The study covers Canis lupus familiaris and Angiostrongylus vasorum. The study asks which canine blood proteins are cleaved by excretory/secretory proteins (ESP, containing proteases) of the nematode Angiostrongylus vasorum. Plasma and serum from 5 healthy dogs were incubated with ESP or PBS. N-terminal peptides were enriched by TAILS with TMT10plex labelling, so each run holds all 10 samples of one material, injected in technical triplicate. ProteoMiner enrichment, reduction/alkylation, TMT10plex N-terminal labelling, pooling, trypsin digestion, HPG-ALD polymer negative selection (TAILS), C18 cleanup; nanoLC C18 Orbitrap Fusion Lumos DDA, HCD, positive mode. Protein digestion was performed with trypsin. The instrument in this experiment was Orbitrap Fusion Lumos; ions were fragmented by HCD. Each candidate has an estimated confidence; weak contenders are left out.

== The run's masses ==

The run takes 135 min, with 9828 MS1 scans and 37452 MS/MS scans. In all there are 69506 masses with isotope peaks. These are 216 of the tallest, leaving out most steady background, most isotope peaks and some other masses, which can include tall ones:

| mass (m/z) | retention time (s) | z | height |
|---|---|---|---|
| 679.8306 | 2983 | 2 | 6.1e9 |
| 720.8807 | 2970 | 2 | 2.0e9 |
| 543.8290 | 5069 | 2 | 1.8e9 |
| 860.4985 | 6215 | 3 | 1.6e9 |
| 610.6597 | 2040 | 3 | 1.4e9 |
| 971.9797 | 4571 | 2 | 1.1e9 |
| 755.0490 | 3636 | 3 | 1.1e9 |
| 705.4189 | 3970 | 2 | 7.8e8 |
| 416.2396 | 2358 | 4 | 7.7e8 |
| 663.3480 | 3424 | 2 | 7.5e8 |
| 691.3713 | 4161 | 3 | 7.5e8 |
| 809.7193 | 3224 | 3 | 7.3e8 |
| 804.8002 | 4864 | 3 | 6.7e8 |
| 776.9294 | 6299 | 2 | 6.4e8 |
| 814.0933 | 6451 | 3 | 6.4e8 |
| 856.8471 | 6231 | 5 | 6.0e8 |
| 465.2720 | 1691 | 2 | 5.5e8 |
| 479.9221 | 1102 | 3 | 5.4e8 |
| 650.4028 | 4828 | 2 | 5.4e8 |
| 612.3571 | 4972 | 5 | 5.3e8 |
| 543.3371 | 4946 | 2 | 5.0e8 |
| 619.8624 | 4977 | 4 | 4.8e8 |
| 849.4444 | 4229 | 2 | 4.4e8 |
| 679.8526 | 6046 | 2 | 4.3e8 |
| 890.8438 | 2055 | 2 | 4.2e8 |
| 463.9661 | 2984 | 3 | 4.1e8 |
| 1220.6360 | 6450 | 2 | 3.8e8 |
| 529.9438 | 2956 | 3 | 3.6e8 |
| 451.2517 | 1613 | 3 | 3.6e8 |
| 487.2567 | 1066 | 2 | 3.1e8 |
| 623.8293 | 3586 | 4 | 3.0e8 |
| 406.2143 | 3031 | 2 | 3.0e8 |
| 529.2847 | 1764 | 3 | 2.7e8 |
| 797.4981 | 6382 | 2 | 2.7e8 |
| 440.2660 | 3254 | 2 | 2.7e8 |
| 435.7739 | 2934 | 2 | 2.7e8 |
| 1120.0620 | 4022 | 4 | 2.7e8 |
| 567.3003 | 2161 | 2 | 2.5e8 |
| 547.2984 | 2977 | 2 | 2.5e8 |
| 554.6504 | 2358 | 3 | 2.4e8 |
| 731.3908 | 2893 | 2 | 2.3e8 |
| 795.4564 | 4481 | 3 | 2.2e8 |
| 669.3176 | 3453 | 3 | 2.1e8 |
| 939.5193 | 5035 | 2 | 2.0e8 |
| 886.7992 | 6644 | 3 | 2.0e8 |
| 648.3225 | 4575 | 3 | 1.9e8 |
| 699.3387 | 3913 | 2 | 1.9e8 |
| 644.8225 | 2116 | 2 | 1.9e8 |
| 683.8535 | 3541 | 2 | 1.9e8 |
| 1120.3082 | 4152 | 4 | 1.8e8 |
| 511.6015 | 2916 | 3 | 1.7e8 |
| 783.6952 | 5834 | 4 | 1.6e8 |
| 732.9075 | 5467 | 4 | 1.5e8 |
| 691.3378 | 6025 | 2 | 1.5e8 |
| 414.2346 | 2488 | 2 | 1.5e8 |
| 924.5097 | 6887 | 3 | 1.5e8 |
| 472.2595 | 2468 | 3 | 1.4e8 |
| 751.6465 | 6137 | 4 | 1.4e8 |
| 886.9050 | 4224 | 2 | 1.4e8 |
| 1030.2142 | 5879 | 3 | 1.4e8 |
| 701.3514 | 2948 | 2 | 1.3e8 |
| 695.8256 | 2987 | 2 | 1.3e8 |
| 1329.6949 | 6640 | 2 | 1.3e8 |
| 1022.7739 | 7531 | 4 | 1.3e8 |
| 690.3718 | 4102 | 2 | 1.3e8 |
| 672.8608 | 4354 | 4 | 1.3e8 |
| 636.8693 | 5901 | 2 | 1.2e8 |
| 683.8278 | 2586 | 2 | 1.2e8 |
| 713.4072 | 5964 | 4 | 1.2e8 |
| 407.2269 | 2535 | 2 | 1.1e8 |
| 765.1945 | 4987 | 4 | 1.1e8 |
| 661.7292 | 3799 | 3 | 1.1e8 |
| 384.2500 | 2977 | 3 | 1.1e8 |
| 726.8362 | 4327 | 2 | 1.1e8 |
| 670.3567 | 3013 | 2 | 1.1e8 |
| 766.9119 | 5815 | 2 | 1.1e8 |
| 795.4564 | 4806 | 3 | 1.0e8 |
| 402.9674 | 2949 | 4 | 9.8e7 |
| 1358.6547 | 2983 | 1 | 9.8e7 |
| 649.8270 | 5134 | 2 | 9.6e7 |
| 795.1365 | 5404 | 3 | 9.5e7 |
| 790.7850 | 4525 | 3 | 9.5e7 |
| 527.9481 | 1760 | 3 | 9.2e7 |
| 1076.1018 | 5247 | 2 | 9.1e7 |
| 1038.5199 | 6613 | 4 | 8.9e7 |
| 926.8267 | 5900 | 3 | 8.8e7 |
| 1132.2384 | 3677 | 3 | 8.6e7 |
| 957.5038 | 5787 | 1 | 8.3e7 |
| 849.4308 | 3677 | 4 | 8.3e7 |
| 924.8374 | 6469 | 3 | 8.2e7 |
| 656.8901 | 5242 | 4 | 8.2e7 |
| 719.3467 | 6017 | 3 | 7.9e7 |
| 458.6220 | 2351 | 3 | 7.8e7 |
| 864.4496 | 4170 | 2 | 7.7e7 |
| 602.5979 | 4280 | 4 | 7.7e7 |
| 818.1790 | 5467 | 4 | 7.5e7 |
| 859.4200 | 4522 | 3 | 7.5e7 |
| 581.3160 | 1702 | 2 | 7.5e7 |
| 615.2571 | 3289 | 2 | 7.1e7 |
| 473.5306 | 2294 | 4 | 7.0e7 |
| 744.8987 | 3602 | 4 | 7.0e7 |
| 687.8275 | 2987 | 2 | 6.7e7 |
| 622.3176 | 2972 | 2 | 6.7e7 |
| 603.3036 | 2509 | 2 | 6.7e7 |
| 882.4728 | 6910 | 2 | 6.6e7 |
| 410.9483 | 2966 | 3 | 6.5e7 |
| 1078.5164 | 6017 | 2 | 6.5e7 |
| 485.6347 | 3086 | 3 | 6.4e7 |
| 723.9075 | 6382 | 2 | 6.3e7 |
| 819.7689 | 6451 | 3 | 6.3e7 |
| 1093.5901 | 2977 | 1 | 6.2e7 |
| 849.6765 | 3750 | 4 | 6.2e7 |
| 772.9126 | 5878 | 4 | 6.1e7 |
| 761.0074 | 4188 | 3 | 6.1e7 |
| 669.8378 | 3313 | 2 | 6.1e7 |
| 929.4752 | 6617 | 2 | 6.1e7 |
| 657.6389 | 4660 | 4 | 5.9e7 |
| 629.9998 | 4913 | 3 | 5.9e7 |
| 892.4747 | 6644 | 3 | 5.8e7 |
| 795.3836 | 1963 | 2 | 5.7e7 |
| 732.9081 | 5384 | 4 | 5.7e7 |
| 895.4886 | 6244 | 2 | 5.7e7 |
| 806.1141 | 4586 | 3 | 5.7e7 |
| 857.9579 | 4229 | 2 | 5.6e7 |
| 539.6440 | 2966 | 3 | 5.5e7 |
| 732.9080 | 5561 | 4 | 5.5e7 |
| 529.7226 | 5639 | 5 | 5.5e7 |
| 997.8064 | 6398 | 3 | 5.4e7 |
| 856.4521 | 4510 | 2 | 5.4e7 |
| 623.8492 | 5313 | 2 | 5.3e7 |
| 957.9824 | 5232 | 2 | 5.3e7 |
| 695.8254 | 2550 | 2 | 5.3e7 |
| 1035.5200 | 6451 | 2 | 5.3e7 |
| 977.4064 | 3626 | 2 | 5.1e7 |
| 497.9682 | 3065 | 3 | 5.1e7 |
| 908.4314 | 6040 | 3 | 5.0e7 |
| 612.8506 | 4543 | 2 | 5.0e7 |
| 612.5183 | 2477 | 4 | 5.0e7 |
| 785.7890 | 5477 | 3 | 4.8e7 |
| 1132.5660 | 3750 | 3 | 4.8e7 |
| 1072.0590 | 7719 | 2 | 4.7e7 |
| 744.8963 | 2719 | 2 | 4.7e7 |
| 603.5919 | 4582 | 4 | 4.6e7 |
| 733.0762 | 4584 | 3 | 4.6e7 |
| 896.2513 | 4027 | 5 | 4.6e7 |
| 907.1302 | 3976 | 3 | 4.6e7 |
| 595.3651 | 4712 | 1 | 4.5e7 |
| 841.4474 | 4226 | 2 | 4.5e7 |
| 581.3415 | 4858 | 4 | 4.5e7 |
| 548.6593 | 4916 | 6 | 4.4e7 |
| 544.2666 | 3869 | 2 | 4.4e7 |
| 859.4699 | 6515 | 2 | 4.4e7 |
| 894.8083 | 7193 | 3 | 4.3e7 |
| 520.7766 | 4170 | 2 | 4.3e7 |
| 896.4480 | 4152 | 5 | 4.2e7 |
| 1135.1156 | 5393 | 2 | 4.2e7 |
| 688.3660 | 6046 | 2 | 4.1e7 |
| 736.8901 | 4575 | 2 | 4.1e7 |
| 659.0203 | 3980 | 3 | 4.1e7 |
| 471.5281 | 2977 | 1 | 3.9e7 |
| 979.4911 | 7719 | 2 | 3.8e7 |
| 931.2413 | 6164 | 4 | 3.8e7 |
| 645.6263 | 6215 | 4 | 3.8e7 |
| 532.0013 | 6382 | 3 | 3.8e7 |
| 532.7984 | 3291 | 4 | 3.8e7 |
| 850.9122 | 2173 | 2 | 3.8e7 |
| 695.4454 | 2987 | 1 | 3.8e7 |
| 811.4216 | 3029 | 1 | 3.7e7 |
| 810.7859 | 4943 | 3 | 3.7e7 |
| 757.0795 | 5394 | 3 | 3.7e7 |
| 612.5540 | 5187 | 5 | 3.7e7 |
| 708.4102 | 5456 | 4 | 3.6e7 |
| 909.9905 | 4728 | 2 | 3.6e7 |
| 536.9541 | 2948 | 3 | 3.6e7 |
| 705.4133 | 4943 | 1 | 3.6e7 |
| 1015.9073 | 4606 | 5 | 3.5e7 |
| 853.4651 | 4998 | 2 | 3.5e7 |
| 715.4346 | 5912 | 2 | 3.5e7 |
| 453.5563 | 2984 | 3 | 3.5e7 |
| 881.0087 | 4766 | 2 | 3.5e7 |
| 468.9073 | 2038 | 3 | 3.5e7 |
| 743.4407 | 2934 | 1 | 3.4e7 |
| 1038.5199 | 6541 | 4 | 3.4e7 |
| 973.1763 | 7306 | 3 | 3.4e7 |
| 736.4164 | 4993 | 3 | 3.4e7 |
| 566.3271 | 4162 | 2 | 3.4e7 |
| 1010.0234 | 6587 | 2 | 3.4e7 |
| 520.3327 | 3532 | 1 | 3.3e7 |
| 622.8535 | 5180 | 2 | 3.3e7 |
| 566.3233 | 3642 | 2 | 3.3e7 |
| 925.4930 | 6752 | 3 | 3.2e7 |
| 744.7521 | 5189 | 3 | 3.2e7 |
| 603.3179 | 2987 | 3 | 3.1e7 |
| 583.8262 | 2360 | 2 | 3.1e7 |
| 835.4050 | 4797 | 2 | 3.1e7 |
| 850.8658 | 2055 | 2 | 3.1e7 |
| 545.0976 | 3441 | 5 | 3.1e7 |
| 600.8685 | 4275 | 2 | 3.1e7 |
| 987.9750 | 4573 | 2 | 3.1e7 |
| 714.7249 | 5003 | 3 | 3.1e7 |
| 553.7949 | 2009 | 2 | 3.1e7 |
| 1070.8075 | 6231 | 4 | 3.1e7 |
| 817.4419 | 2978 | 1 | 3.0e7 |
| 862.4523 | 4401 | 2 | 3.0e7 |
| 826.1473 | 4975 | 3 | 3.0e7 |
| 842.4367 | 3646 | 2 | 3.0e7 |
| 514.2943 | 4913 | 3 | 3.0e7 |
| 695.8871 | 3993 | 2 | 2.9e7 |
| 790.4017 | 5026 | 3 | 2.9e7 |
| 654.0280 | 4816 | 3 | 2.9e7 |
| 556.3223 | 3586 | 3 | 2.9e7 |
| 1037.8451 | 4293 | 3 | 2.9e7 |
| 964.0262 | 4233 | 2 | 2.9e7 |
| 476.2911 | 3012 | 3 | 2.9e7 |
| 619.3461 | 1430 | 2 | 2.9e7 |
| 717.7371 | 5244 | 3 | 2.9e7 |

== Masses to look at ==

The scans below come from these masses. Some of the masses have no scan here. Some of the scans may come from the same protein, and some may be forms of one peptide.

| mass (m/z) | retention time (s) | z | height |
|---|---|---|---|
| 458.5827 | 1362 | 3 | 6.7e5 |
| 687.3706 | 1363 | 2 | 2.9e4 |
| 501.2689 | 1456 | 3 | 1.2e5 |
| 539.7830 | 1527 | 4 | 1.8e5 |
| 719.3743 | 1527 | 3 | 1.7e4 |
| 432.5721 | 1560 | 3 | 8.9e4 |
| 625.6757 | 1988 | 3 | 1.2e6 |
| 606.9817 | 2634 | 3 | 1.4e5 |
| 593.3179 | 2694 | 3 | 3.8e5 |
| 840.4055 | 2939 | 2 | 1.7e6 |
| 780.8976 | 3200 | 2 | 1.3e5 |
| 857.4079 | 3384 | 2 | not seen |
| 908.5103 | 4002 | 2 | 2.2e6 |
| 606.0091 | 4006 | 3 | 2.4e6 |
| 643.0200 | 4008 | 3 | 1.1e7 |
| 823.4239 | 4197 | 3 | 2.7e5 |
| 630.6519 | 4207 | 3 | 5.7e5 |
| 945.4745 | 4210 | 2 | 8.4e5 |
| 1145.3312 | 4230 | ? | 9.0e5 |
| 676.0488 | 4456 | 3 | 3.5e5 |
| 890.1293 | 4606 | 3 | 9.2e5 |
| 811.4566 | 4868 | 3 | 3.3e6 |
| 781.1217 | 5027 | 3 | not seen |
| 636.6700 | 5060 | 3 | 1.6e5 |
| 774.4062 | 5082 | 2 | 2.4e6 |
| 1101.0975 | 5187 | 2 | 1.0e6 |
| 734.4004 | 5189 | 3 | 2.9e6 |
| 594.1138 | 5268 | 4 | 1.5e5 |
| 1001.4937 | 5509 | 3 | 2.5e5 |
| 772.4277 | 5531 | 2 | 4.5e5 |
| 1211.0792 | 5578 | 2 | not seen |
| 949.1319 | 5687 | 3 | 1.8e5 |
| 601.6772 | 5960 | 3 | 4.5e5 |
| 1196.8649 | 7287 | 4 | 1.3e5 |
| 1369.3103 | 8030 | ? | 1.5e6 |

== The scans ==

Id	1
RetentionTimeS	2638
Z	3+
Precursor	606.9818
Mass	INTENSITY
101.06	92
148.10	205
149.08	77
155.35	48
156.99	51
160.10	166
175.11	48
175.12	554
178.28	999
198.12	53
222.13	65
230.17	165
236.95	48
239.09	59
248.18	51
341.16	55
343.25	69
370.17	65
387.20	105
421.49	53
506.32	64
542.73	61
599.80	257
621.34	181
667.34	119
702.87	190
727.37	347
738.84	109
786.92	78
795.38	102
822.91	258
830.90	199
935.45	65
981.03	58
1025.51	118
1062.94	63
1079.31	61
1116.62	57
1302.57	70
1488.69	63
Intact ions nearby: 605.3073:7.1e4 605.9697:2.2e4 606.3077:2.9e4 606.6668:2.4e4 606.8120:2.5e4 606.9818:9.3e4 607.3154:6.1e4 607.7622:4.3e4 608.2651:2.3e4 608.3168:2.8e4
Ranked matches:
#1 [+229.1629]-IYDNSNRPSGVPDR	99%
Matched peaks:
mz,ion
175.12,y1+
727.37,y7+
822.91,b13++
599.80,y11++
621.34,b3+
230.17,tag ion
667.34,b10++
738.84,y13++
387.20,y3+
343.25,b1+
370.17,y3-NH3+
506.32,b2+

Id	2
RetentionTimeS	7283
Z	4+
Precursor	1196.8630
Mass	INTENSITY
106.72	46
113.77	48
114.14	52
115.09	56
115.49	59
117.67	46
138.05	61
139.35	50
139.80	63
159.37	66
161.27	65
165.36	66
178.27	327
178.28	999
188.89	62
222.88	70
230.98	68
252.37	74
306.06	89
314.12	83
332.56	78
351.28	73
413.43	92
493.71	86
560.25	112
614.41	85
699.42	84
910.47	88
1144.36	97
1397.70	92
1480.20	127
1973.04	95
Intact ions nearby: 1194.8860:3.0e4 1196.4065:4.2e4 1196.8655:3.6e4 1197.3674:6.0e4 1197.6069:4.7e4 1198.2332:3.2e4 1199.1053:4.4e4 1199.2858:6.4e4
Ranked matches: unassigned

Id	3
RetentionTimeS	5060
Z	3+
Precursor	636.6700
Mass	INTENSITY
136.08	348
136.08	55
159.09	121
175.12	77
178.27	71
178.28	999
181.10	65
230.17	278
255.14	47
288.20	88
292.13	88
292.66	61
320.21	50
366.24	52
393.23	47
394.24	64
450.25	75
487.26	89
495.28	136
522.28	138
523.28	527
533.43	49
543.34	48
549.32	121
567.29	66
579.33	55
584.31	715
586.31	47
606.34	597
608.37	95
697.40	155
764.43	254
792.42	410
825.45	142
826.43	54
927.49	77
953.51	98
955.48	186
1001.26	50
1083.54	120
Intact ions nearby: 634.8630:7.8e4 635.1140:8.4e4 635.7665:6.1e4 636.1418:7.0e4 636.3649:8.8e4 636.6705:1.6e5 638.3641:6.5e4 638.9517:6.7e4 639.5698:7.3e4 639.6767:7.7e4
Ranked matches:
#1 [+229.1629]-GYVGWYQQLPGTGPR	99%
Matched peaks:
mz,ion
584.31,y6+
606.34,b4+
792.42,b5+
136.08,immonium Y
230.17,tag ion
764.43,a5+
955.48,b6+
697.40,y7+
825.45,y8+
159.09,immonium W
549.32,b3+
1083.54,b7+
953.51,y9+
487.26,y5+
292.13,int YQ
175.12,y1+
927.49,a6+
450.25,b2+
567.29,y6-NH3+
292.66,y6++
255.14,y2-NH3+

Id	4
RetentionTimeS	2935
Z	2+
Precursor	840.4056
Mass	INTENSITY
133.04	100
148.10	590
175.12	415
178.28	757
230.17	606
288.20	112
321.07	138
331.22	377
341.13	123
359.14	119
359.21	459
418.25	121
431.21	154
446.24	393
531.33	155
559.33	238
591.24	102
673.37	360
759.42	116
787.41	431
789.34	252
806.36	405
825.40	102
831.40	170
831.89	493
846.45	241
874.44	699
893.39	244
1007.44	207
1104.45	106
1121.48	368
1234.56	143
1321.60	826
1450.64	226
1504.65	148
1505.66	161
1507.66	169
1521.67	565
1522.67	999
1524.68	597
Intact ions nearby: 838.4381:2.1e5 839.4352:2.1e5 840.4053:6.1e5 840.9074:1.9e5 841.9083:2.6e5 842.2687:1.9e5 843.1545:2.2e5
Ranked matches:
#1 [+229.1629]-ESLNNSPTC[+57.0215]C[+57.0215]LR	99%
Matched peaks:
mz,ion
1321.60,y11+
874.44,b6+
230.17,tag ion
831.89,precursor-NH3++
359.21,b1+
787.41,b5+
175.12,y1+
806.36,y6+
446.24,b2+
331.22,a1+
1121.48,y9+
673.37,b4+
789.34,y6-NH3+
893.39,y7+
846.45,a6+
559.33,b3+
1007.44,y8+
831.40,precursor-H2O++
531.33,a3+
431.21,y3-NH3+
1234.56,y10+
321.07,int C[+57.0215]C[+57.0215]
341.13,int PTC[+57.0215]-H2O
418.25,a2+
359.14,int PTC[+57.0215]
759.42,a5+
288.20,y2+
1104.45,y9-NH3+
591.24,y4-NH3+
133.04,immonium C(cam)

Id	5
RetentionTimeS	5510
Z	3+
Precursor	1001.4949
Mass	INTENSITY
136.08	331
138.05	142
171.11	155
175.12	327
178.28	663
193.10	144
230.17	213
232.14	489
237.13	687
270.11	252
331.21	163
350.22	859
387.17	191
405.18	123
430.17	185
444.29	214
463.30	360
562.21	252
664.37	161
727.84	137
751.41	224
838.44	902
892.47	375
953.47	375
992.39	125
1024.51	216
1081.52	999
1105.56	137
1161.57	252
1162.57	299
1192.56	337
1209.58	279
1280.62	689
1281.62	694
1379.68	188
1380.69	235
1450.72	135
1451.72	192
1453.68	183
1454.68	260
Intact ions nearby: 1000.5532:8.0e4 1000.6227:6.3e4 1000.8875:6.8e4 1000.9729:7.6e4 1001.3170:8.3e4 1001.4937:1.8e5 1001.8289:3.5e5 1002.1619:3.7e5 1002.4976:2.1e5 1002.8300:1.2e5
Ranked matches:
#1 VHILPSMNPDGYEVAVAQGADSSGYLVGR	99%
Matched peaks:
mz,ion
1081.52,y11+
838.44,y8+
350.22,b3+
1281.62,y13+ 13C
1280.62,y13+
237.13,b2+
232.14,y2+
953.47,y9+
892.47,b8+
463.30,b4+
1192.56,y12-NH3+
136.08,immonium Y
175.12,y1+
1162.57,b11+ 13C
1209.58,y12+
1454.68,b13+ 13C
270.11,int PDG
562.21,int PDGYE
1161.57,b11+
1380.69,y14+ 13C
751.41,y7+
1024.51,y10+
444.29,y4+
1451.72,y15+ 13C
1379.68,y14+
430.17,int PSMN
1453.68,b13+
331.21,y3+
664.37,y6+
171.11,int VA
1450.72,y15+

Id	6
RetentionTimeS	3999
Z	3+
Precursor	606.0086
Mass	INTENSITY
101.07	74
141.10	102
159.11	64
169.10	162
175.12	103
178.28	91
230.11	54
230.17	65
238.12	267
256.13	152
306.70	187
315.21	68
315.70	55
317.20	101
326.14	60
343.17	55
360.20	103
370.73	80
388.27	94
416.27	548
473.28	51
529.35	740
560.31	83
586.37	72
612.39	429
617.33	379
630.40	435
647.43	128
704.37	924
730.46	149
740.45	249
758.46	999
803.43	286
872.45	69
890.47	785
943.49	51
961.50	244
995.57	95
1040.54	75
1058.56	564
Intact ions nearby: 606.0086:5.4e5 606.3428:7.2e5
Ranked matches:
#1 [+229.1629]-SVLTQPASVSGSLGQR	99%
Matched peaks:
mz,ion
758.46,b5+
704.37,y7+
890.47,y9+
529.35,b3+
1058.56,y11+
416.27,b2+
630.40,b4+
612.39,b4-H2O+
617.33,y6+
803.43,y8+
238.12,int PAS-H2O
740.45,b5-H2O+
961.50,y10+
169.10,int PA
256.13,int PAS
730.46,a5+
360.20,y3+
175.12,y1+
141.10,int PA-CO
317.20,b1+
995.57,b8-H2O+
388.27,a2+
560.31,y5+
1040.54,y11-H2O+
101.07,immonium Q
872.45,y9-H2O+
230.17,tag ion
343.17,y3-NH3+
230.11,int TQ
943.49,y10-H2O+
473.28,y4+

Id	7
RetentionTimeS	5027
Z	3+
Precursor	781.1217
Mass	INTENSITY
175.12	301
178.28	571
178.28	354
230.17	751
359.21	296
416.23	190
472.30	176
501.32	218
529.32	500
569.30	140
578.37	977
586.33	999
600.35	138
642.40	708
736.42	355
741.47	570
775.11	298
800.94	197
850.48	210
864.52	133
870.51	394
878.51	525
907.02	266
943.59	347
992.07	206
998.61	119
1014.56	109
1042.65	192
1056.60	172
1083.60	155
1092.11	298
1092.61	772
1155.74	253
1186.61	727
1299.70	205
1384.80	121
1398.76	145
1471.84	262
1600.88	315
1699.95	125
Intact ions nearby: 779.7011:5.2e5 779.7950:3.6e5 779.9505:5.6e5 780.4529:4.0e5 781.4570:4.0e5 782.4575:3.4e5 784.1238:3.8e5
Ranked matches:
#1 [+229.1629]-VQLVESGEDLVK[+229.1629]PGGSLR	85%
#2 other	15%
Matched peaks:
mz,ion
586.33,y6+
578.37,y9++
230.17,tag ion
1186.61,b9+
878.51,b12++
943.59,y7+
175.12,y1+
775.11,precursor-H2O+++
1155.74,y9+
1299.70,b10+
1042.65,y8+
472.30,y7++
1398.76,b11+
569.30,y6-NH3+

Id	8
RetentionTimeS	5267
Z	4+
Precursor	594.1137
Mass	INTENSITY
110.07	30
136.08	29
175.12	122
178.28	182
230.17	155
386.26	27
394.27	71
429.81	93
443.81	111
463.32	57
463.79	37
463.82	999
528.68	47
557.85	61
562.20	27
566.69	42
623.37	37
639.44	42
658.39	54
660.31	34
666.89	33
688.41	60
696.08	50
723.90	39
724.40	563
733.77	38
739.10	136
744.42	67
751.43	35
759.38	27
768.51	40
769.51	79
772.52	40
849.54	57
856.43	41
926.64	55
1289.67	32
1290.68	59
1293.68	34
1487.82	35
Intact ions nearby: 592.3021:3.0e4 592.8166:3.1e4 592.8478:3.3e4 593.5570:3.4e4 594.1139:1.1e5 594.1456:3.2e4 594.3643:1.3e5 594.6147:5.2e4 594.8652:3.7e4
Ranked matches:
#1 [+229.1629]-TVK[+229.1629]VPMMSDPK[+229.1629]AILR	99%
Matched peaks:
mz,ion
463.82,y6++
724.40,b9++
230.17,tag ion
175.12,y1+
443.81,b4++
394.27,b3++
744.42,y11++
557.85,b6++
926.64,y6+
658.39,b12+++
696.08,b13+++
639.44,int PK[+229.1629]AI
733.77,b14+++
623.37,b7++
1487.82,y11+
666.89,b8++
562.20,int PMMSD

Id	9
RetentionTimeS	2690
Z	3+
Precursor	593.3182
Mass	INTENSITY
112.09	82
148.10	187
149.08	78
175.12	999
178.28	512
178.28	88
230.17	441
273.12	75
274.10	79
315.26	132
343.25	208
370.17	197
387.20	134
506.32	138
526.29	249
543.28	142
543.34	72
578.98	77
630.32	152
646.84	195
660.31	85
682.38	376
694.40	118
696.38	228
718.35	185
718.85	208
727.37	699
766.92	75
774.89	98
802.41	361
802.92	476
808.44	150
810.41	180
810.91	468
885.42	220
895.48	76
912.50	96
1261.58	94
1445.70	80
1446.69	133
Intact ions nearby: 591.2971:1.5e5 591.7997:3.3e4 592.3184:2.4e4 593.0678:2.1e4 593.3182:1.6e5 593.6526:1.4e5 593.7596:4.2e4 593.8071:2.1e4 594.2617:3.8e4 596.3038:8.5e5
Ranked matches:
#1 [+229.1629]-IYSTNSRPSGVPDR	99%
Matched peaks:
mz,ion
175.12,y1+
727.37,y7+
802.92,b13++ 13C
230.17,tag ion
802.41,b13++
526.29,b7++
696.38,b11++
343.25,b1+
718.85,y13++ 13C
370.17,y3-NH3+
646.84,b10++
718.35,y13++
630.32,y6+
808.44,b5+
543.28,y5+
506.32,b2+
387.20,y3+
315.26,a1+
694.40,b4+
112.09,immonium R-NH3
895.48,b6+
273.12,y2-NH3+

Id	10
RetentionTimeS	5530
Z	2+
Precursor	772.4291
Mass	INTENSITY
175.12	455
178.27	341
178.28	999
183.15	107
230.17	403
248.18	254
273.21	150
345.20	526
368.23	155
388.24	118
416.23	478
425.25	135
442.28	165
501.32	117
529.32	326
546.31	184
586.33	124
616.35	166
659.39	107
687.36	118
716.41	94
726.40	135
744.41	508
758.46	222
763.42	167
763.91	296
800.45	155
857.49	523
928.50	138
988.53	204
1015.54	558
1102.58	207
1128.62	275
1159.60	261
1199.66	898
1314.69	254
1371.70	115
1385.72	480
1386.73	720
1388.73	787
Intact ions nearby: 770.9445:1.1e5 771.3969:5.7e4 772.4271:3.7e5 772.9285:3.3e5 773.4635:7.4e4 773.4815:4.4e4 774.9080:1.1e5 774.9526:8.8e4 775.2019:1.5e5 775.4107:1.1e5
Ranked matches:
#1 [+229.1629]-DALSQLMNGPIR	99%
Matched peaks:
mz,ion
1199.66,y11+
1015.54,y9+
345.20,b1+
857.49,b6+
744.41,b5+
416.23,b2+
175.12,y1+
230.17,tag ion
529.32,b3+
763.91,precursor-NH3++
1128.62,y10+
1159.60,b9+
1102.58,b8+
988.53,b7+
763.42,precursor-H2O++
616.35,b4+
442.28,y4+
800.45,y7+
368.23,y3-NH3+
928.50,y8+
726.40,b5-H2O+
425.25,y4-NH3+
388.24,a2+
687.36,y6+
501.32,a3+
716.41,a5+

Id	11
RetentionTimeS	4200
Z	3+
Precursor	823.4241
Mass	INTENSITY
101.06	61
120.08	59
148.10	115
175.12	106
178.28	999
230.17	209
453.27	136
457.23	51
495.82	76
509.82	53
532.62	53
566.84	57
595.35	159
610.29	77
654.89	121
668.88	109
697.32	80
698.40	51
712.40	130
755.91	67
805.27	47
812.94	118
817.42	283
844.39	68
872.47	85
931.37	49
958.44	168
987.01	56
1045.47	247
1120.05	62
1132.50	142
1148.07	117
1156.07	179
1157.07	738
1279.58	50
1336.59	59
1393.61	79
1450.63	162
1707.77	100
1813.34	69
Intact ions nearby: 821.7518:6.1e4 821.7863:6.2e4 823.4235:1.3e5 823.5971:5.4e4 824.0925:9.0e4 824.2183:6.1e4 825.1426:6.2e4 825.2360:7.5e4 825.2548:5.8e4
Ranked matches:
#1 [+229.1629]-SSK[+229.1629]GSIGGGFSSGGFSGGSFSR	50%
#2 [+229.1629]-SSK[+229.1629]GSLGGGFSSGGFSGGSFSR	50%
Matched peaks for the leading candidate:
mz,ion
817.42,precursor-H2O+++
1045.47,y11+
230.17,tag ion
958.44,y10+
1450.63,y16+
595.35,b9++
1132.50,y12+
453.27,b5++
712.40,b11++
812.94,b14++
668.88,b10++
175.12,y1+
1707.77,y19+
697.32,y7+
1393.61,y15+
610.29,y6+
844.39,y8+
755.91,b12++
1336.59,y14+
120.08,immonium F
566.84,b8++
987.01,b18++
509.82,b6++
1279.58,y13+

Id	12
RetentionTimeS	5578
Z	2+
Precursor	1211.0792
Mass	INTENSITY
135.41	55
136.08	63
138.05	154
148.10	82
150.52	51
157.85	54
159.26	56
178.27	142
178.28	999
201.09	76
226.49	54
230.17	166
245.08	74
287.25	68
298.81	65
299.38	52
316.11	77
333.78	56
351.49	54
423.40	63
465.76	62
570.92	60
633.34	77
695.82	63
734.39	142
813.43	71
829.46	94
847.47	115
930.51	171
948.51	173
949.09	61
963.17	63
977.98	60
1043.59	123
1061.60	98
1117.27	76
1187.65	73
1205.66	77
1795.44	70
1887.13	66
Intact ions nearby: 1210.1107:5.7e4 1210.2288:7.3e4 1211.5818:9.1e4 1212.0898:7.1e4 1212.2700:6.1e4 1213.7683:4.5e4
Ranked matches:
#1 [+229.1629]-SGSTATLTISGLQAEDEADYY	45%
#2 [+229.1629]-SGSTATLTISGIQAEDEADYY	45%
Matched peaks for the leading candidate:
mz,ion
948.51,b8+
930.51,b8-H2O+
230.17,tag ion
734.39,b6+
1043.59,b9-H2O+
847.47,b7+
1061.60,b9+
829.46,b7-H2O+
316.11,int AED
633.34,b5+
1205.66,b11+
1187.65,b11-H2O+
136.08,immonium Y

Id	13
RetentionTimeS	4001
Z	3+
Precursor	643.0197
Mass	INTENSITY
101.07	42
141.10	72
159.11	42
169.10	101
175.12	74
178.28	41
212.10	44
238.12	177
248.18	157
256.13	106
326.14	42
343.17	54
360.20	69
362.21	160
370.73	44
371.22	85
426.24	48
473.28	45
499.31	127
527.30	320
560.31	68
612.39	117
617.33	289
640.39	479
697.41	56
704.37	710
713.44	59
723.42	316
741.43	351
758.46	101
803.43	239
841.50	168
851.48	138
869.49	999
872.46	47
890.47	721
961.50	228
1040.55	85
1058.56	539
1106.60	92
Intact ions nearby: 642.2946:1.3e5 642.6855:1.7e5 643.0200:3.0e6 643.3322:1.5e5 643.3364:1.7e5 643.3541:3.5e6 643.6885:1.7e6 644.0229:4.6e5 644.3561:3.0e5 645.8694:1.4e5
Compared with scan 6, this peptide measures about 111.03 Da heavier. The peaks in common include that scan's y4+, y5+, y6+, y7+, y8+, y9+, y10+ and y11+. Moved by the same mass: that scan's b2+ to 527.30 (b3+ here), b3+ to 640.39 (b4+ here), b4+ to 741.43 (b5+ here), b5+ to 869.49 (b6+ here).
Ranked matches:
#1 [+229.1629]-Q[-17.0265]SVLTQPASVSGSLGQR	70%
#2 other	30%
Matched peaks:
mz,ion
869.49,b6+
890.47,y9+
704.37,y7+
1058.56,y11+
640.39,b4+
741.43,b5+
527.30,b3+
723.42,b5-H2O+
617.33,y6+
803.43,y8+
961.50,y10+
238.12,int PAS-H2O
841.50,a6+
851.48,b6-H2O+
499.31,a3+
612.39,a4+
256.13,int PAS
169.10,int PA
1106.60,b9-H2O+
1040.55,y11-H2O+
175.12,y1+
141.10,int PA-CO
360.20,y3+
560.31,y5+
713.44,a5+
343.17,y3-NH3+
872.46,y9-H2O+
473.28,y4+
101.07,immonium Q

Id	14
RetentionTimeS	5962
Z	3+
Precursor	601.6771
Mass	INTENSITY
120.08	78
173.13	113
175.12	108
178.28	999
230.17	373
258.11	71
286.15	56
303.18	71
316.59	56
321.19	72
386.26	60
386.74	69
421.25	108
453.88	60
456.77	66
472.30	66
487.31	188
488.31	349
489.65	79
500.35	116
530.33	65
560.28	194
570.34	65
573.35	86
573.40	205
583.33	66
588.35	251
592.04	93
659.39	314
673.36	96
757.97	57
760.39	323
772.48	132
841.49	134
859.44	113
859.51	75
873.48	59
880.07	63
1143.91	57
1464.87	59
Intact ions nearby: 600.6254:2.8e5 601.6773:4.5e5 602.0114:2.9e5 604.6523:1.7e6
Ranked matches:
#1 [+229.1629]-SVATALSALSLGAEQR	99%
Matched peaks:
mz,ion
230.17,tag ion
760.39,y7+
659.39,b5+
588.35,b4+
560.28,y5+
487.31,b3+
841.49,b7-H2O+
772.48,b6+
175.12,y1+
673.36,y6+
859.51,b7+
303.18,y2+
258.11,int GAE
570.34,b4-H2O+
873.48,y8+
286.15,y2-NH3+

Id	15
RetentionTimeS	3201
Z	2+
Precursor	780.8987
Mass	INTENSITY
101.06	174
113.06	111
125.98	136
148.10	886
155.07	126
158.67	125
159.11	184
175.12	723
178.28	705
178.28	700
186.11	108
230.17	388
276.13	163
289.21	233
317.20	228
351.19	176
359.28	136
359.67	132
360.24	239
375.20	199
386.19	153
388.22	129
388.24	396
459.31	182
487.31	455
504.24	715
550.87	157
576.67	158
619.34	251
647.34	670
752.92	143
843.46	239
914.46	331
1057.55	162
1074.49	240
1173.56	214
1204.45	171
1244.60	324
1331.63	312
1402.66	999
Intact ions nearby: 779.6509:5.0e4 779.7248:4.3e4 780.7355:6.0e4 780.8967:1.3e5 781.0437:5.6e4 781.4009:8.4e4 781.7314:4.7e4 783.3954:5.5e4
Ranked matches:
#1 [+229.1629]-SAVC[+57.0215]PVVDEAER	99%
Matched peaks:
mz,ion
175.12,y1+
504.24,y4+
647.34,b4+
487.31,b3+
388.24,b2+
230.17,tag ion
914.46,y8+
1244.60,y11+
619.34,a4+
1074.49,y9+
843.46,b6+
360.24,a2+
289.21,a1+
317.20,b1+
1173.56,y10+
375.20,y3+
459.31,a3+
1057.55,b8+
359.67,y6++

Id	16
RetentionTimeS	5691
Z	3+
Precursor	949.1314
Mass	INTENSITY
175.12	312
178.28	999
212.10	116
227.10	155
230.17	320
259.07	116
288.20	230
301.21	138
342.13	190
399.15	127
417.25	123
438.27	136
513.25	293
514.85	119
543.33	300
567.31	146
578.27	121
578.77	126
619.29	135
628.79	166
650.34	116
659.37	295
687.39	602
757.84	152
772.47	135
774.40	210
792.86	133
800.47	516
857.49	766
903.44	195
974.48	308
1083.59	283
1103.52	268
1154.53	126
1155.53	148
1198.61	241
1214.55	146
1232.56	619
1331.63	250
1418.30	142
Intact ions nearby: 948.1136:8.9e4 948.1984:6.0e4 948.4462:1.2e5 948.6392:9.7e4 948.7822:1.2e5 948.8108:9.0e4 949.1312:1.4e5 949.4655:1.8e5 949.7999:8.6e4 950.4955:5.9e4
Ranked matches:
#1 [+229.1629]-ALEGSLGPEDTSQVEEAEDELEIR	99%
Matched peaks:
mz,ion
857.49,b7+
1232.56,y10+
687.39,b5+
800.47,b6+
230.17,tag ion
175.12,y1+
974.48,y8+
543.33,b3+
659.37,y5+
1083.59,b9+
1103.52,y9+
1331.63,y11+
1198.61,b10+
288.20,y2+
774.40,y6+
903.44,y7+
342.13,int PED
227.10,int PE
1214.55,y10-H2O+
301.21,b1+
772.47,a6+
399.15,int GPED
417.25,y3+

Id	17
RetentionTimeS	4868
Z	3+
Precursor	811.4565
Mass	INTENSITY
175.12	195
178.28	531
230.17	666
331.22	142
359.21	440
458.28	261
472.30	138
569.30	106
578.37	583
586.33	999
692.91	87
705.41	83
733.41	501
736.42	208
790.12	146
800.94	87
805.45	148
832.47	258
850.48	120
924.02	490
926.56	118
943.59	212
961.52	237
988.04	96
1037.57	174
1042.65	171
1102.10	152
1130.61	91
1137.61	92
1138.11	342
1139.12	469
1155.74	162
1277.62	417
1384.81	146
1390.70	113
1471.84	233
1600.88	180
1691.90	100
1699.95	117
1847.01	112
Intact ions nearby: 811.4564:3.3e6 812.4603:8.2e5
Ranked matches:
#1 [+229.1629]-EVQFVESGGDLVK[+229.1629]PGGSLR	75%
#2 other	25%
Matched peaks:
mz,ion
586.33,b3+
230.17,tag ion
578.37,y9++
733.41,b4+
924.02,b13++
359.21,b1+
1277.62,b10+
458.28,b2+
832.47,b5+
961.52,b6+
1471.84,y13+
943.59,y7+
736.42,y13++
175.12,y1+
1600.88,y14+
1037.57,y18++
1042.65,y8+
1155.74,y9+
805.45,precursor-H2O+++
1384.81,y12+
331.22,a1+
472.30,y7++
850.48,y15++
926.56,y7-NH3+
1699.95,y15+
1390.70,b11+
1847.01,b13+
988.04,y17++
692.91,y12++
800.94,y14++
705.41,a4+

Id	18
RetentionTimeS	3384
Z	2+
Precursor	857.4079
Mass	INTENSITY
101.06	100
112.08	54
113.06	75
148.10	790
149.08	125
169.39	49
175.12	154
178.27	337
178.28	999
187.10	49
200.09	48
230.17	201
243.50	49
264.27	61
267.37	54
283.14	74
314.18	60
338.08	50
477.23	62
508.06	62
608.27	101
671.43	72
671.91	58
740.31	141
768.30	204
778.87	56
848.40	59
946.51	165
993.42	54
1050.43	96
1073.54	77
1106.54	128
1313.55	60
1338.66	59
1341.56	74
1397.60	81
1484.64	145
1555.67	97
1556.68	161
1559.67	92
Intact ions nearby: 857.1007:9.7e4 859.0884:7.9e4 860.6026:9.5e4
Ranked matches:
#1 [+229.1629]-SC[+57.0215]MC[+57.0215]PQGYQVVR	99%
Matched peaks:
mz,ion
768.30,b4+
230.17,tag ion
946.51,y8+
175.12,y1+
740.31,a4+
1106.54,y9+
608.27,b3+
1050.43,b7+
1397.60,y11+
1341.56,b9+
283.14,int PQG
477.23,b2+
1313.55,a9+
848.40,precursor-H2O++
993.42,b6+

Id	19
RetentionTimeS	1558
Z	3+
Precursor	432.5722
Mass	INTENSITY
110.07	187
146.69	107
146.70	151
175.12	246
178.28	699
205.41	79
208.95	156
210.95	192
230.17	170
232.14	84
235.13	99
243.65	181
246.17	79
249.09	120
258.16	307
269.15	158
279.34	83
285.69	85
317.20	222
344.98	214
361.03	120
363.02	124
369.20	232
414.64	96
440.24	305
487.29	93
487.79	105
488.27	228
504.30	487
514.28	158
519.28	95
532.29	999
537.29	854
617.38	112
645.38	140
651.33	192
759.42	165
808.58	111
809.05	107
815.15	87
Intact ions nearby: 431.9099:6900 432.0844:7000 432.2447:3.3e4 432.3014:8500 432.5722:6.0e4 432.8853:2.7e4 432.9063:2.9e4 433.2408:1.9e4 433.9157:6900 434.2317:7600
Ranked matches:
#1 [+229.1629]-SNTLNPAHGR	99%
Matched peaks:
mz,ion
532.29,b3+
537.29,y5+
504.30,a3+
440.24,y4+
175.12,y1+
369.20,y3+
317.20,b1+
651.33,y6+
110.07,immonium H
230.17,tag ion
759.42,b5+
514.28,b3-H2O+
269.15,y5++
645.38,b4+
617.38,a4+
232.14,y2+

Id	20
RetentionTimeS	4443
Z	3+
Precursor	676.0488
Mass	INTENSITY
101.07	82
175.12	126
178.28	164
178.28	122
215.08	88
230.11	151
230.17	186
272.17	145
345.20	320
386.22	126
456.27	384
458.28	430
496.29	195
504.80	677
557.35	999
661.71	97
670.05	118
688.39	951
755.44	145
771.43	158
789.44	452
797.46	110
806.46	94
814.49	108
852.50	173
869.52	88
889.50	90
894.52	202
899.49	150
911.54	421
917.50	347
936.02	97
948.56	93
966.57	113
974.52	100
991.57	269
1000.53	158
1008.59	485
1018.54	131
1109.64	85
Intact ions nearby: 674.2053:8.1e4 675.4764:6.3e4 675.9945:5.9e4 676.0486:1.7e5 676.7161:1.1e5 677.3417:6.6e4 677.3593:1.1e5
Ranked matches:
#1 [+229.1629]-DIVMTQTPPSLRVSPR	75%
#2 other	25%
Matched peaks:
mz,ion
557.35,b3+
688.39,b4+
504.80,y9++
1008.59,y9+
789.44,b5+
458.28,b2+
911.54,y8+
456.27,y8++
917.50,b6+
345.20,b1+
991.57,y9-NH3+
894.52,y8-NH3+
496.29,y9-NH3++
230.17,tag ion
1000.53,b7-H2O+
771.43,b5-H2O+
230.11,int TQ
899.49,b6-H2O+
272.17,y2+
1018.54,b7+
175.12,y1+
670.05,precursor-H2O+++
797.46,y7-NH3+
814.49,y7+
889.50,a6+
1109.64,y10+
101.07,immonium Q

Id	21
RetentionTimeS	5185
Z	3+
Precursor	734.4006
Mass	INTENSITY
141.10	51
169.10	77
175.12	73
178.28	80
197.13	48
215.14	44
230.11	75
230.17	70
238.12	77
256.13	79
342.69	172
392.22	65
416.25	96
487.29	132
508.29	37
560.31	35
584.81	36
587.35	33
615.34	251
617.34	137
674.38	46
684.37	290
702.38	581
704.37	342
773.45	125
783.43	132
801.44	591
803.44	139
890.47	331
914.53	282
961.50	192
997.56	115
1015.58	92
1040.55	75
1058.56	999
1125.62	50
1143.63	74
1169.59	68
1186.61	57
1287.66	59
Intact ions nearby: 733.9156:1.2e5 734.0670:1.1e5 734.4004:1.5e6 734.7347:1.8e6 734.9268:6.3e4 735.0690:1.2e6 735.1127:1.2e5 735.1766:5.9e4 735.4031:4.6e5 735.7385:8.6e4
Compared with scan 6, the neutral mass is about 385.18 Da heavier. The peaks in common include that scan's y1+, y5+, y6+, y7+, y8+, y9+, y10+ and y11+. Shifted by that mass: scan 6's b1+ to 702.38 (b4+ here), b2+ to 801.44 (b5+ here), b3+ to 914.53 (b6+ here), b4+ to 1015.58 (b7+ here), b5+ to 1143.63 (b8+ here).
Ranked matches:
#1 [+229.1629]-WAQSVLTQPASVSGSLGQR	99%
Matched peaks:
mz,ion
1058.56,y11+
801.44,b5+
702.38,b4+
704.37,y7+
890.47,y9+
684.37,b4-H2O+
914.53,b6+
615.34,b3+
961.50,y10+
803.44,y8+
617.34,y6+
783.43,b5-H2O+
487.29,b2+
773.45,a5+
997.56,b7-H2O+
416.25,b1+
1015.58,b7+
256.13,int PAS
238.12,int PAS-H2O
169.10,int PA
1040.55,y11-H2O+
230.11,int TQ
1143.63,b8+
175.12,y1+
230.17,tag ion
1169.59,y12-NH3+
1287.66,y13+
1186.61,y12+
141.10,int PA-CO
1125.62,b8-H2O+
197.13,int LT-H2O
674.38,a4+
215.14,int LT
584.81,y12-H2O++
560.31,y5+
587.35,a3+

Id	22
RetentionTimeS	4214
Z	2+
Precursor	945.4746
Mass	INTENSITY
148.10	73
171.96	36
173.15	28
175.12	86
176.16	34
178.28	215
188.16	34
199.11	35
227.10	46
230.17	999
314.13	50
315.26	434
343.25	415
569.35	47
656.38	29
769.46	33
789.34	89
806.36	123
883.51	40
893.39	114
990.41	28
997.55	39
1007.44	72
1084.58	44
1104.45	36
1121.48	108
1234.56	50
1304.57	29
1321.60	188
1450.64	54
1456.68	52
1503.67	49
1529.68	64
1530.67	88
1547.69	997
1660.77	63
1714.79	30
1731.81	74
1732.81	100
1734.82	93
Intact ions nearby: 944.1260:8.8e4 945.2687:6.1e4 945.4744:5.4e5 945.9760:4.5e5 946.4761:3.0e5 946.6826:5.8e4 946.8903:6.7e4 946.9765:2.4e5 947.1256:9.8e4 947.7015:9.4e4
Compared with scan 4, the neutral mass is about 210.14 Da heavier. Recurring here: scan 4's y1+, y6+, y7+, y8+, y9+, y10+ and y11+. Shifted by that mass: scan 4's b1+ to 569.35 (b3+ here), b2+ to 656.38 (b4+ here), b3+ to 769.46 (b5+ here), b4+ to 883.51 (b6+ here), b5+ to 997.55 (b7+ here).
Ranked matches:
#1 [+229.1629]-IPESLNNSPTC[+57.0215]C[+57.0215]LR	99%
Matched peaks:
mz,ion
230.17,tag ion
1547.69,y13+
315.26,a1+
343.25,b1+
1321.60,y11+
806.36,y6+
893.39,y7+
1121.48,y9+
789.34,y6-NH3+
1530.67,y13-NH3+
175.12,y1+
1007.44,y8+
1529.68,y13-H2O+
1450.64,y12+
314.13,int PES
1234.56,y10+
569.35,b3+
227.10,int PE
1084.58,b8+
883.51,b6+
997.55,b7+
1104.45,y9-NH3+
199.11,int PT
769.46,b5+
1304.57,y11-NH3+
656.38,b4+
990.41,y8-NH3+

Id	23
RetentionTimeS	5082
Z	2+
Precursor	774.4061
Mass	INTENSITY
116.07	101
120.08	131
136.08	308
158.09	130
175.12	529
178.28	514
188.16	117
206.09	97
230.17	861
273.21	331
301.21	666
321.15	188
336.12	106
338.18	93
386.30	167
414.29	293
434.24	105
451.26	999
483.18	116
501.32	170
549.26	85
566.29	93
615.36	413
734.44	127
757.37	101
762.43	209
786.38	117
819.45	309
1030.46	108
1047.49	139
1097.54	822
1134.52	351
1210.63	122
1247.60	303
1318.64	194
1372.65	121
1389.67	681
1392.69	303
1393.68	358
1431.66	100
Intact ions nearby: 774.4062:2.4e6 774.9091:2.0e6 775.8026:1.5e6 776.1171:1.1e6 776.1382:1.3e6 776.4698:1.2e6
Ranked matches:
#1 [+229.1629]-AISNFGYDLYR	99%
Matched peaks:
mz,ion
451.26,y3+
230.17,tag ion
1097.54,b8+
301.21,b1+
175.12,y1+
615.36,b4+
1134.52,y9+
273.21,a1+
819.45,b6+
136.08,immonium Y
1247.60,y10+
414.29,b2+
762.43,b5+
321.15,y2-NH3+
501.32,b3+
386.30,a2+
1047.49,y8+
120.08,immonium F
158.09,y1-NH3+
734.44,a5+
1210.63,b9+
786.38,y6+
483.18,int FGYD
1030.46,y8-NH3+
336.12,int GYD
434.24,y3-NH3+
338.18,y2+
566.29,y4+
549.26,y4-NH3+

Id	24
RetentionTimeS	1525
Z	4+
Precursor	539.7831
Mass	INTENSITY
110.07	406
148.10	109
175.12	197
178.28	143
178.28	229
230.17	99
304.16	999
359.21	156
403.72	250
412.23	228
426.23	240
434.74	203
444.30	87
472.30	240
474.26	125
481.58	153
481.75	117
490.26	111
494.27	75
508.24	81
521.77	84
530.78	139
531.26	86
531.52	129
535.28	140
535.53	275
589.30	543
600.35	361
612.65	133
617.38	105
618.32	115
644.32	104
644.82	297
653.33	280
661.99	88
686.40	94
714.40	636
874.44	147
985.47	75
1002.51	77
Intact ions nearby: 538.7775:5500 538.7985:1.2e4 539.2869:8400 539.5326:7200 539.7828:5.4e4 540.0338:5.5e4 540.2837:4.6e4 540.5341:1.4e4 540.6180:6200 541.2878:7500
Ranked matches:
#1 [+229.1629]-EIQNHQTENGK[+229.1629]DER	99%
Matched peaks:
mz,ion
304.16,y2+
714.40,b4+
589.30,y8++
110.07,immonium H
600.35,b3+
644.82,y9-NH3++
653.33,y9++
535.53,precursor-NH3++++
472.30,b2+
426.23,b5++
175.12,y1+
359.21,b1+
481.58,y10+++
535.28,precursor-H2O++++
474.26,y6++
481.75,b6-NH3++
618.32,b12+++
490.26,b6++
644.32,y9-H2O++
230.17,tag ion
686.40,a4+
444.30,a2+

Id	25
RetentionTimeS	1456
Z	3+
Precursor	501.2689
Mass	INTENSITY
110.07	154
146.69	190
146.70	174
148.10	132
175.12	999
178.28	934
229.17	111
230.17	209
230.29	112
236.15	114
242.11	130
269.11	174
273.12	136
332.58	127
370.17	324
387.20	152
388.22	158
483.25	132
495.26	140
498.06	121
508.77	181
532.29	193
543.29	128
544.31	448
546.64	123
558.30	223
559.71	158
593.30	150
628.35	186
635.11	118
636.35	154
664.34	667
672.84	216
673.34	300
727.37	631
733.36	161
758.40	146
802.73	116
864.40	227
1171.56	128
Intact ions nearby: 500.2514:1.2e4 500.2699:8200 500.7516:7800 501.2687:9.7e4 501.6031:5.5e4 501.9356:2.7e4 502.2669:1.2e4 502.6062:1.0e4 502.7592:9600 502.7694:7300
Against scan 9, this peptide measures about 276.15 Da lighter. Recurring here: scan 9's y1+, y3+, y5+ and y7+. Shifted by that mass, divided by the ion's charge: scan 9's b5+ to 532.29 (b3+ here), b7++ to 388.22 (b5++ here), b10++ to 508.77 (b8++ here), b11++ to 558.30 (b9++ here), b13++ to 664.34 (b11++ here).
Ranked matches:
#1 [+229.1629]-STNSRPSGVPDR	99%
Matched peaks:
mz,ion
175.12,y1+
664.34,b11++
727.37,y7+
370.17,y3-NH3+
558.30,b9++
230.17,tag ion
532.29,b3+
508.77,b8++
388.22,b5++
387.20,y3+
593.30,y11++
758.40,b5-NH3+
495.26,precursor-H2O+++
273.12,y2-NH3+
242.11,int PSG
543.29,y5+

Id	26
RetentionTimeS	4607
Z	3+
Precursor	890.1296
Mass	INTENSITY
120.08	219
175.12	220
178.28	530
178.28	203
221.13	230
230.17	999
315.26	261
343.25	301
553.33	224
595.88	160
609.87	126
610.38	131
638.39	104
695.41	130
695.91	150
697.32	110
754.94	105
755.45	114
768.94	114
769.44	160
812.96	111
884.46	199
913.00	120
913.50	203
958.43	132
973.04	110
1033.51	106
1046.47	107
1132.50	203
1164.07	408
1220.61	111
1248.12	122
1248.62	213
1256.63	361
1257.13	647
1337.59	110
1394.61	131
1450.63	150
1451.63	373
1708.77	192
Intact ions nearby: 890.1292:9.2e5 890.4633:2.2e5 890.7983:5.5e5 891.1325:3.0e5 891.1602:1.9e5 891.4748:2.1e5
Ranked matches:
#1 [+229.1629]-ISSSK[+229.1629]GSIGGGFSSGGFSGGSFSR	45%
#2 [+229.1629]-ISSSK[+229.1629]GSLGGGFSSGGFSGGSFSR	45%
Matched peaks for the leading candidate:
mz,ion
230.17,tag ion
343.25,b1+
315.26,a1+
553.33,b7++
175.12,y1+
120.08,immonium F
913.50,b16++ 13C
1132.50,y12+
884.46,precursor-NH3+++
769.44,b12++ 13C
1450.63,y16+
695.91,b11++ 13C
958.43,y10+
610.38,b8++ 13C
695.41,b11++
609.87,b8++
913.00,b16++
768.94,b12++
697.32,y7+
638.39,b9++

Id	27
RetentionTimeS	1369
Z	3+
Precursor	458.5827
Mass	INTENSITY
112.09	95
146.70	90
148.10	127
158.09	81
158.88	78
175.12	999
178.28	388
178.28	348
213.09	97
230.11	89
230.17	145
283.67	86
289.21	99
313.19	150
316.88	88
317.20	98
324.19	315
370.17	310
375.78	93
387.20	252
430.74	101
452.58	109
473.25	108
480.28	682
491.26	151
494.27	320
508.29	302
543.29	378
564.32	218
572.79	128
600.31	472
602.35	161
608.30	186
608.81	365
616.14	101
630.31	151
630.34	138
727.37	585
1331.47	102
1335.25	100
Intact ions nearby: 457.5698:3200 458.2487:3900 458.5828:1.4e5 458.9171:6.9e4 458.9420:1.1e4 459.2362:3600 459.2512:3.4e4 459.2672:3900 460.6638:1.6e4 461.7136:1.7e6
Ranked matches:
#1 [+229.1629]-SSSRPSGVPDR	99%
Matched peaks:
mz,ion
175.12,y1+
727.37,y7+
600.31,b10++
543.29,y5+
494.27,b8++
324.19,b4++
370.17,y3-NH3+
387.20,y3+
630.31,y6+
491.26,b3+
230.17,tag ion
630.34,b4-NH3+
452.58,precursor-H2O+++
473.25,b3-H2O+
289.21,a1+
317.20,b1+
213.09,int PD
112.09,immonium R-NH3
158.09,y1-NH3+

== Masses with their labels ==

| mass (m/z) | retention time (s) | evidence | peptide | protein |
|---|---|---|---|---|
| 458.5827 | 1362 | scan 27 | [+229.1629]-SSSRPSGVPDR | a variant or close relative of Ig-like domain-containing protein (A0A8P0TBZ8) |
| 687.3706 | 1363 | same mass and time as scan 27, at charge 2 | [+229.1629]-SSSRPSGVPDR | a variant or close relative of Ig-like domain-containing protein (A0A8P0TBZ8) |
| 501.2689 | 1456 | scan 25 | [+229.1629]-STNSRPSGVPDR | Ig-like domain-containing protein (A0A8P0TBZ8) |
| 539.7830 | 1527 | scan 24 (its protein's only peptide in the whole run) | [+229.1629]-EIQNHQTENGK[+229.1629]DER | ADAMDEC1 (rests on one peptide) |
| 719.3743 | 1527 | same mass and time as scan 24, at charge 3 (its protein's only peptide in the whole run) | [+229.1629]-EIQNHQTENGK[+229.1629]DER | ADAMDEC1 (rests on one peptide) |
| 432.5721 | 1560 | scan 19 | [+229.1629]-SNTLNPAHGR | F8 |
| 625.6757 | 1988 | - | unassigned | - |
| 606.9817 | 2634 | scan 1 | [+229.1629]-IYDNSNRPSGVPDR | a variant or close relative of Ig-like domain-containing protein (A0A8P0TBZ8) |
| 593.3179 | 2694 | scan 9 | [+229.1629]-IYSTNSRPSGVPDR | Ig-like domain-containing protein (A0A8P0TBZ8) |
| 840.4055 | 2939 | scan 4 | [+229.1629]-ESLNNSPTC[+57.0215]C[+57.0215]LR | CCL16 |
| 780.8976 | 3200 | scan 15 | [+229.1629]-SAVC[+57.0215]PVVDEAER | P-type domain-containing protein (A0A8C0QKH2) |
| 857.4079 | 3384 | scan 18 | [+229.1629]-SC[+57.0215]MC[+57.0215]PQGYQVVR | EFEMP1 |
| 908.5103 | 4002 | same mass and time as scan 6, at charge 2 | [+229.1629]-SVLTQPASVSGSLGQR | Ig-like domain-containing protein (A0A8P0TBZ8) |
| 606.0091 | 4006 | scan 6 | [+229.1629]-SVLTQPASVSGSLGQR | Ig-like domain-containing protein (A0A8P0TBZ8) |
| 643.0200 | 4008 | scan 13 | [+229.1629]-Q[-17.0265]SVLTQPASVSGSLGQR (uncertain) | Ig-like domain-containing protein (A0A8P0TBZ8), if the peptide is right |
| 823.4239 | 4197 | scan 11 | [+229.1629]-SSK[+229.1629]GSIGGGFSSGGFSGGSFSR (I or L uncertain) | KRT10 (or a close relative) |
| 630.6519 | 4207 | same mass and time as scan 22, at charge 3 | [+229.1629]-IPESLNNSPTC[+57.0215]C[+57.0215]LR | CCL16 |
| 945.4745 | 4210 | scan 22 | [+229.1629]-IPESLNNSPTC[+57.0215]C[+57.0215]LR | CCL16 |
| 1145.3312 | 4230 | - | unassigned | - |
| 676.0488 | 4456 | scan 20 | [+229.1629]-DIVMTQTPPSLRVSPR (uncertain) | - |
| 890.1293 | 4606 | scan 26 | [+229.1629]-ISSSK[+229.1629]GSIGGGFSSGGFSGGSFSR (I or L uncertain) | KRT10 (or a close relative) |
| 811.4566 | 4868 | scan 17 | [+229.1629]-EVQFVESGGDLVK[+229.1629]PGGSLR (uncertain) | - |
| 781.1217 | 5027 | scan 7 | [+229.1629]-VQLVESGEDLVK[+229.1629]PGGSLR | Ig-like domain-containing protein (A0A8C0NJD6) |
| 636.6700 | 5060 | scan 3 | [+229.1629]-GYVGWYQQLPGTGPR | a variant or close relative of Ig-like domain-containing protein (A0A8P0TBZ8) |
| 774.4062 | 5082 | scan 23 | [+229.1629]-AISNFGYDLYR | SERPINF1 |
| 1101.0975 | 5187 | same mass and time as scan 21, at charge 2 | [+229.1629]-WAQSVLTQPASVSGSLGQR | Ig-like domain-containing protein (A0A8P0TBZ8) |
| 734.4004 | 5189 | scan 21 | [+229.1629]-WAQSVLTQPASVSGSLGQR | Ig-like domain-containing protein (A0A8P0TBZ8) |
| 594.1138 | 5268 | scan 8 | [+229.1629]-TVK[+229.1629]VPMMSDPK[+229.1629]AILR | SERPINF1 |
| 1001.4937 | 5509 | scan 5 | VHILPSMNPDGYEVAVAQGADSSGYLVGR | Carboxypeptidase N catalytic chain (A0A8C0T756) |
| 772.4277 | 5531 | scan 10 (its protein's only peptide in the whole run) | [+229.1629]-DALSQLMNGPIR | SCPEP1 (rests on one peptide) |
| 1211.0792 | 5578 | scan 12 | [+229.1629]-SGSTATLTISGLQAEDEADYY (I or L uncertain) | Ig-like domain-containing protein (A0A8P0TBZ8) |
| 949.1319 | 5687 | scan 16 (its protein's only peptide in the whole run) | [+229.1629]-ALEGSLGPEDTSQVEEAEDELEIR | GHRL (rests on one peptide) |
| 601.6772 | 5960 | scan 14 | [+229.1629]-SVATALSALSLGAEQR | SERPINF1 |
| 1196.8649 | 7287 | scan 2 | unassigned | - |
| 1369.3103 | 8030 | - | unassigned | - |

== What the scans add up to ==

- Scans 1, 3, 6, 9, 12, 21, 25 and 27: 8 peptides of Ig-like domain-containing protein (A0A8P0TBZ8, Canis lupus) or of its close relatives. Scan 13 may belong here too.
- Scans 4 and 22: 2 peptides of C-C motif chemokine (CCL16, A0A8I3N166, Canis lupus). These scans cover residues 54-67 of its 136 residues.
- Scans 8, 14 and 23: 3 peptides of Serpin family F member 1 (SERPINF1, A0A8C0PWC9, Canis lupus). These scans cover residues 57-67, 84-99 and 238-252 of its 418 residues.
- Scans 11 and 26: 2 peptides of Keratin, type I cytoskeletal 10 (KRT10, Q6EIZ0, Canis lupus). These scans cover residues 30-53 of its 568 residues.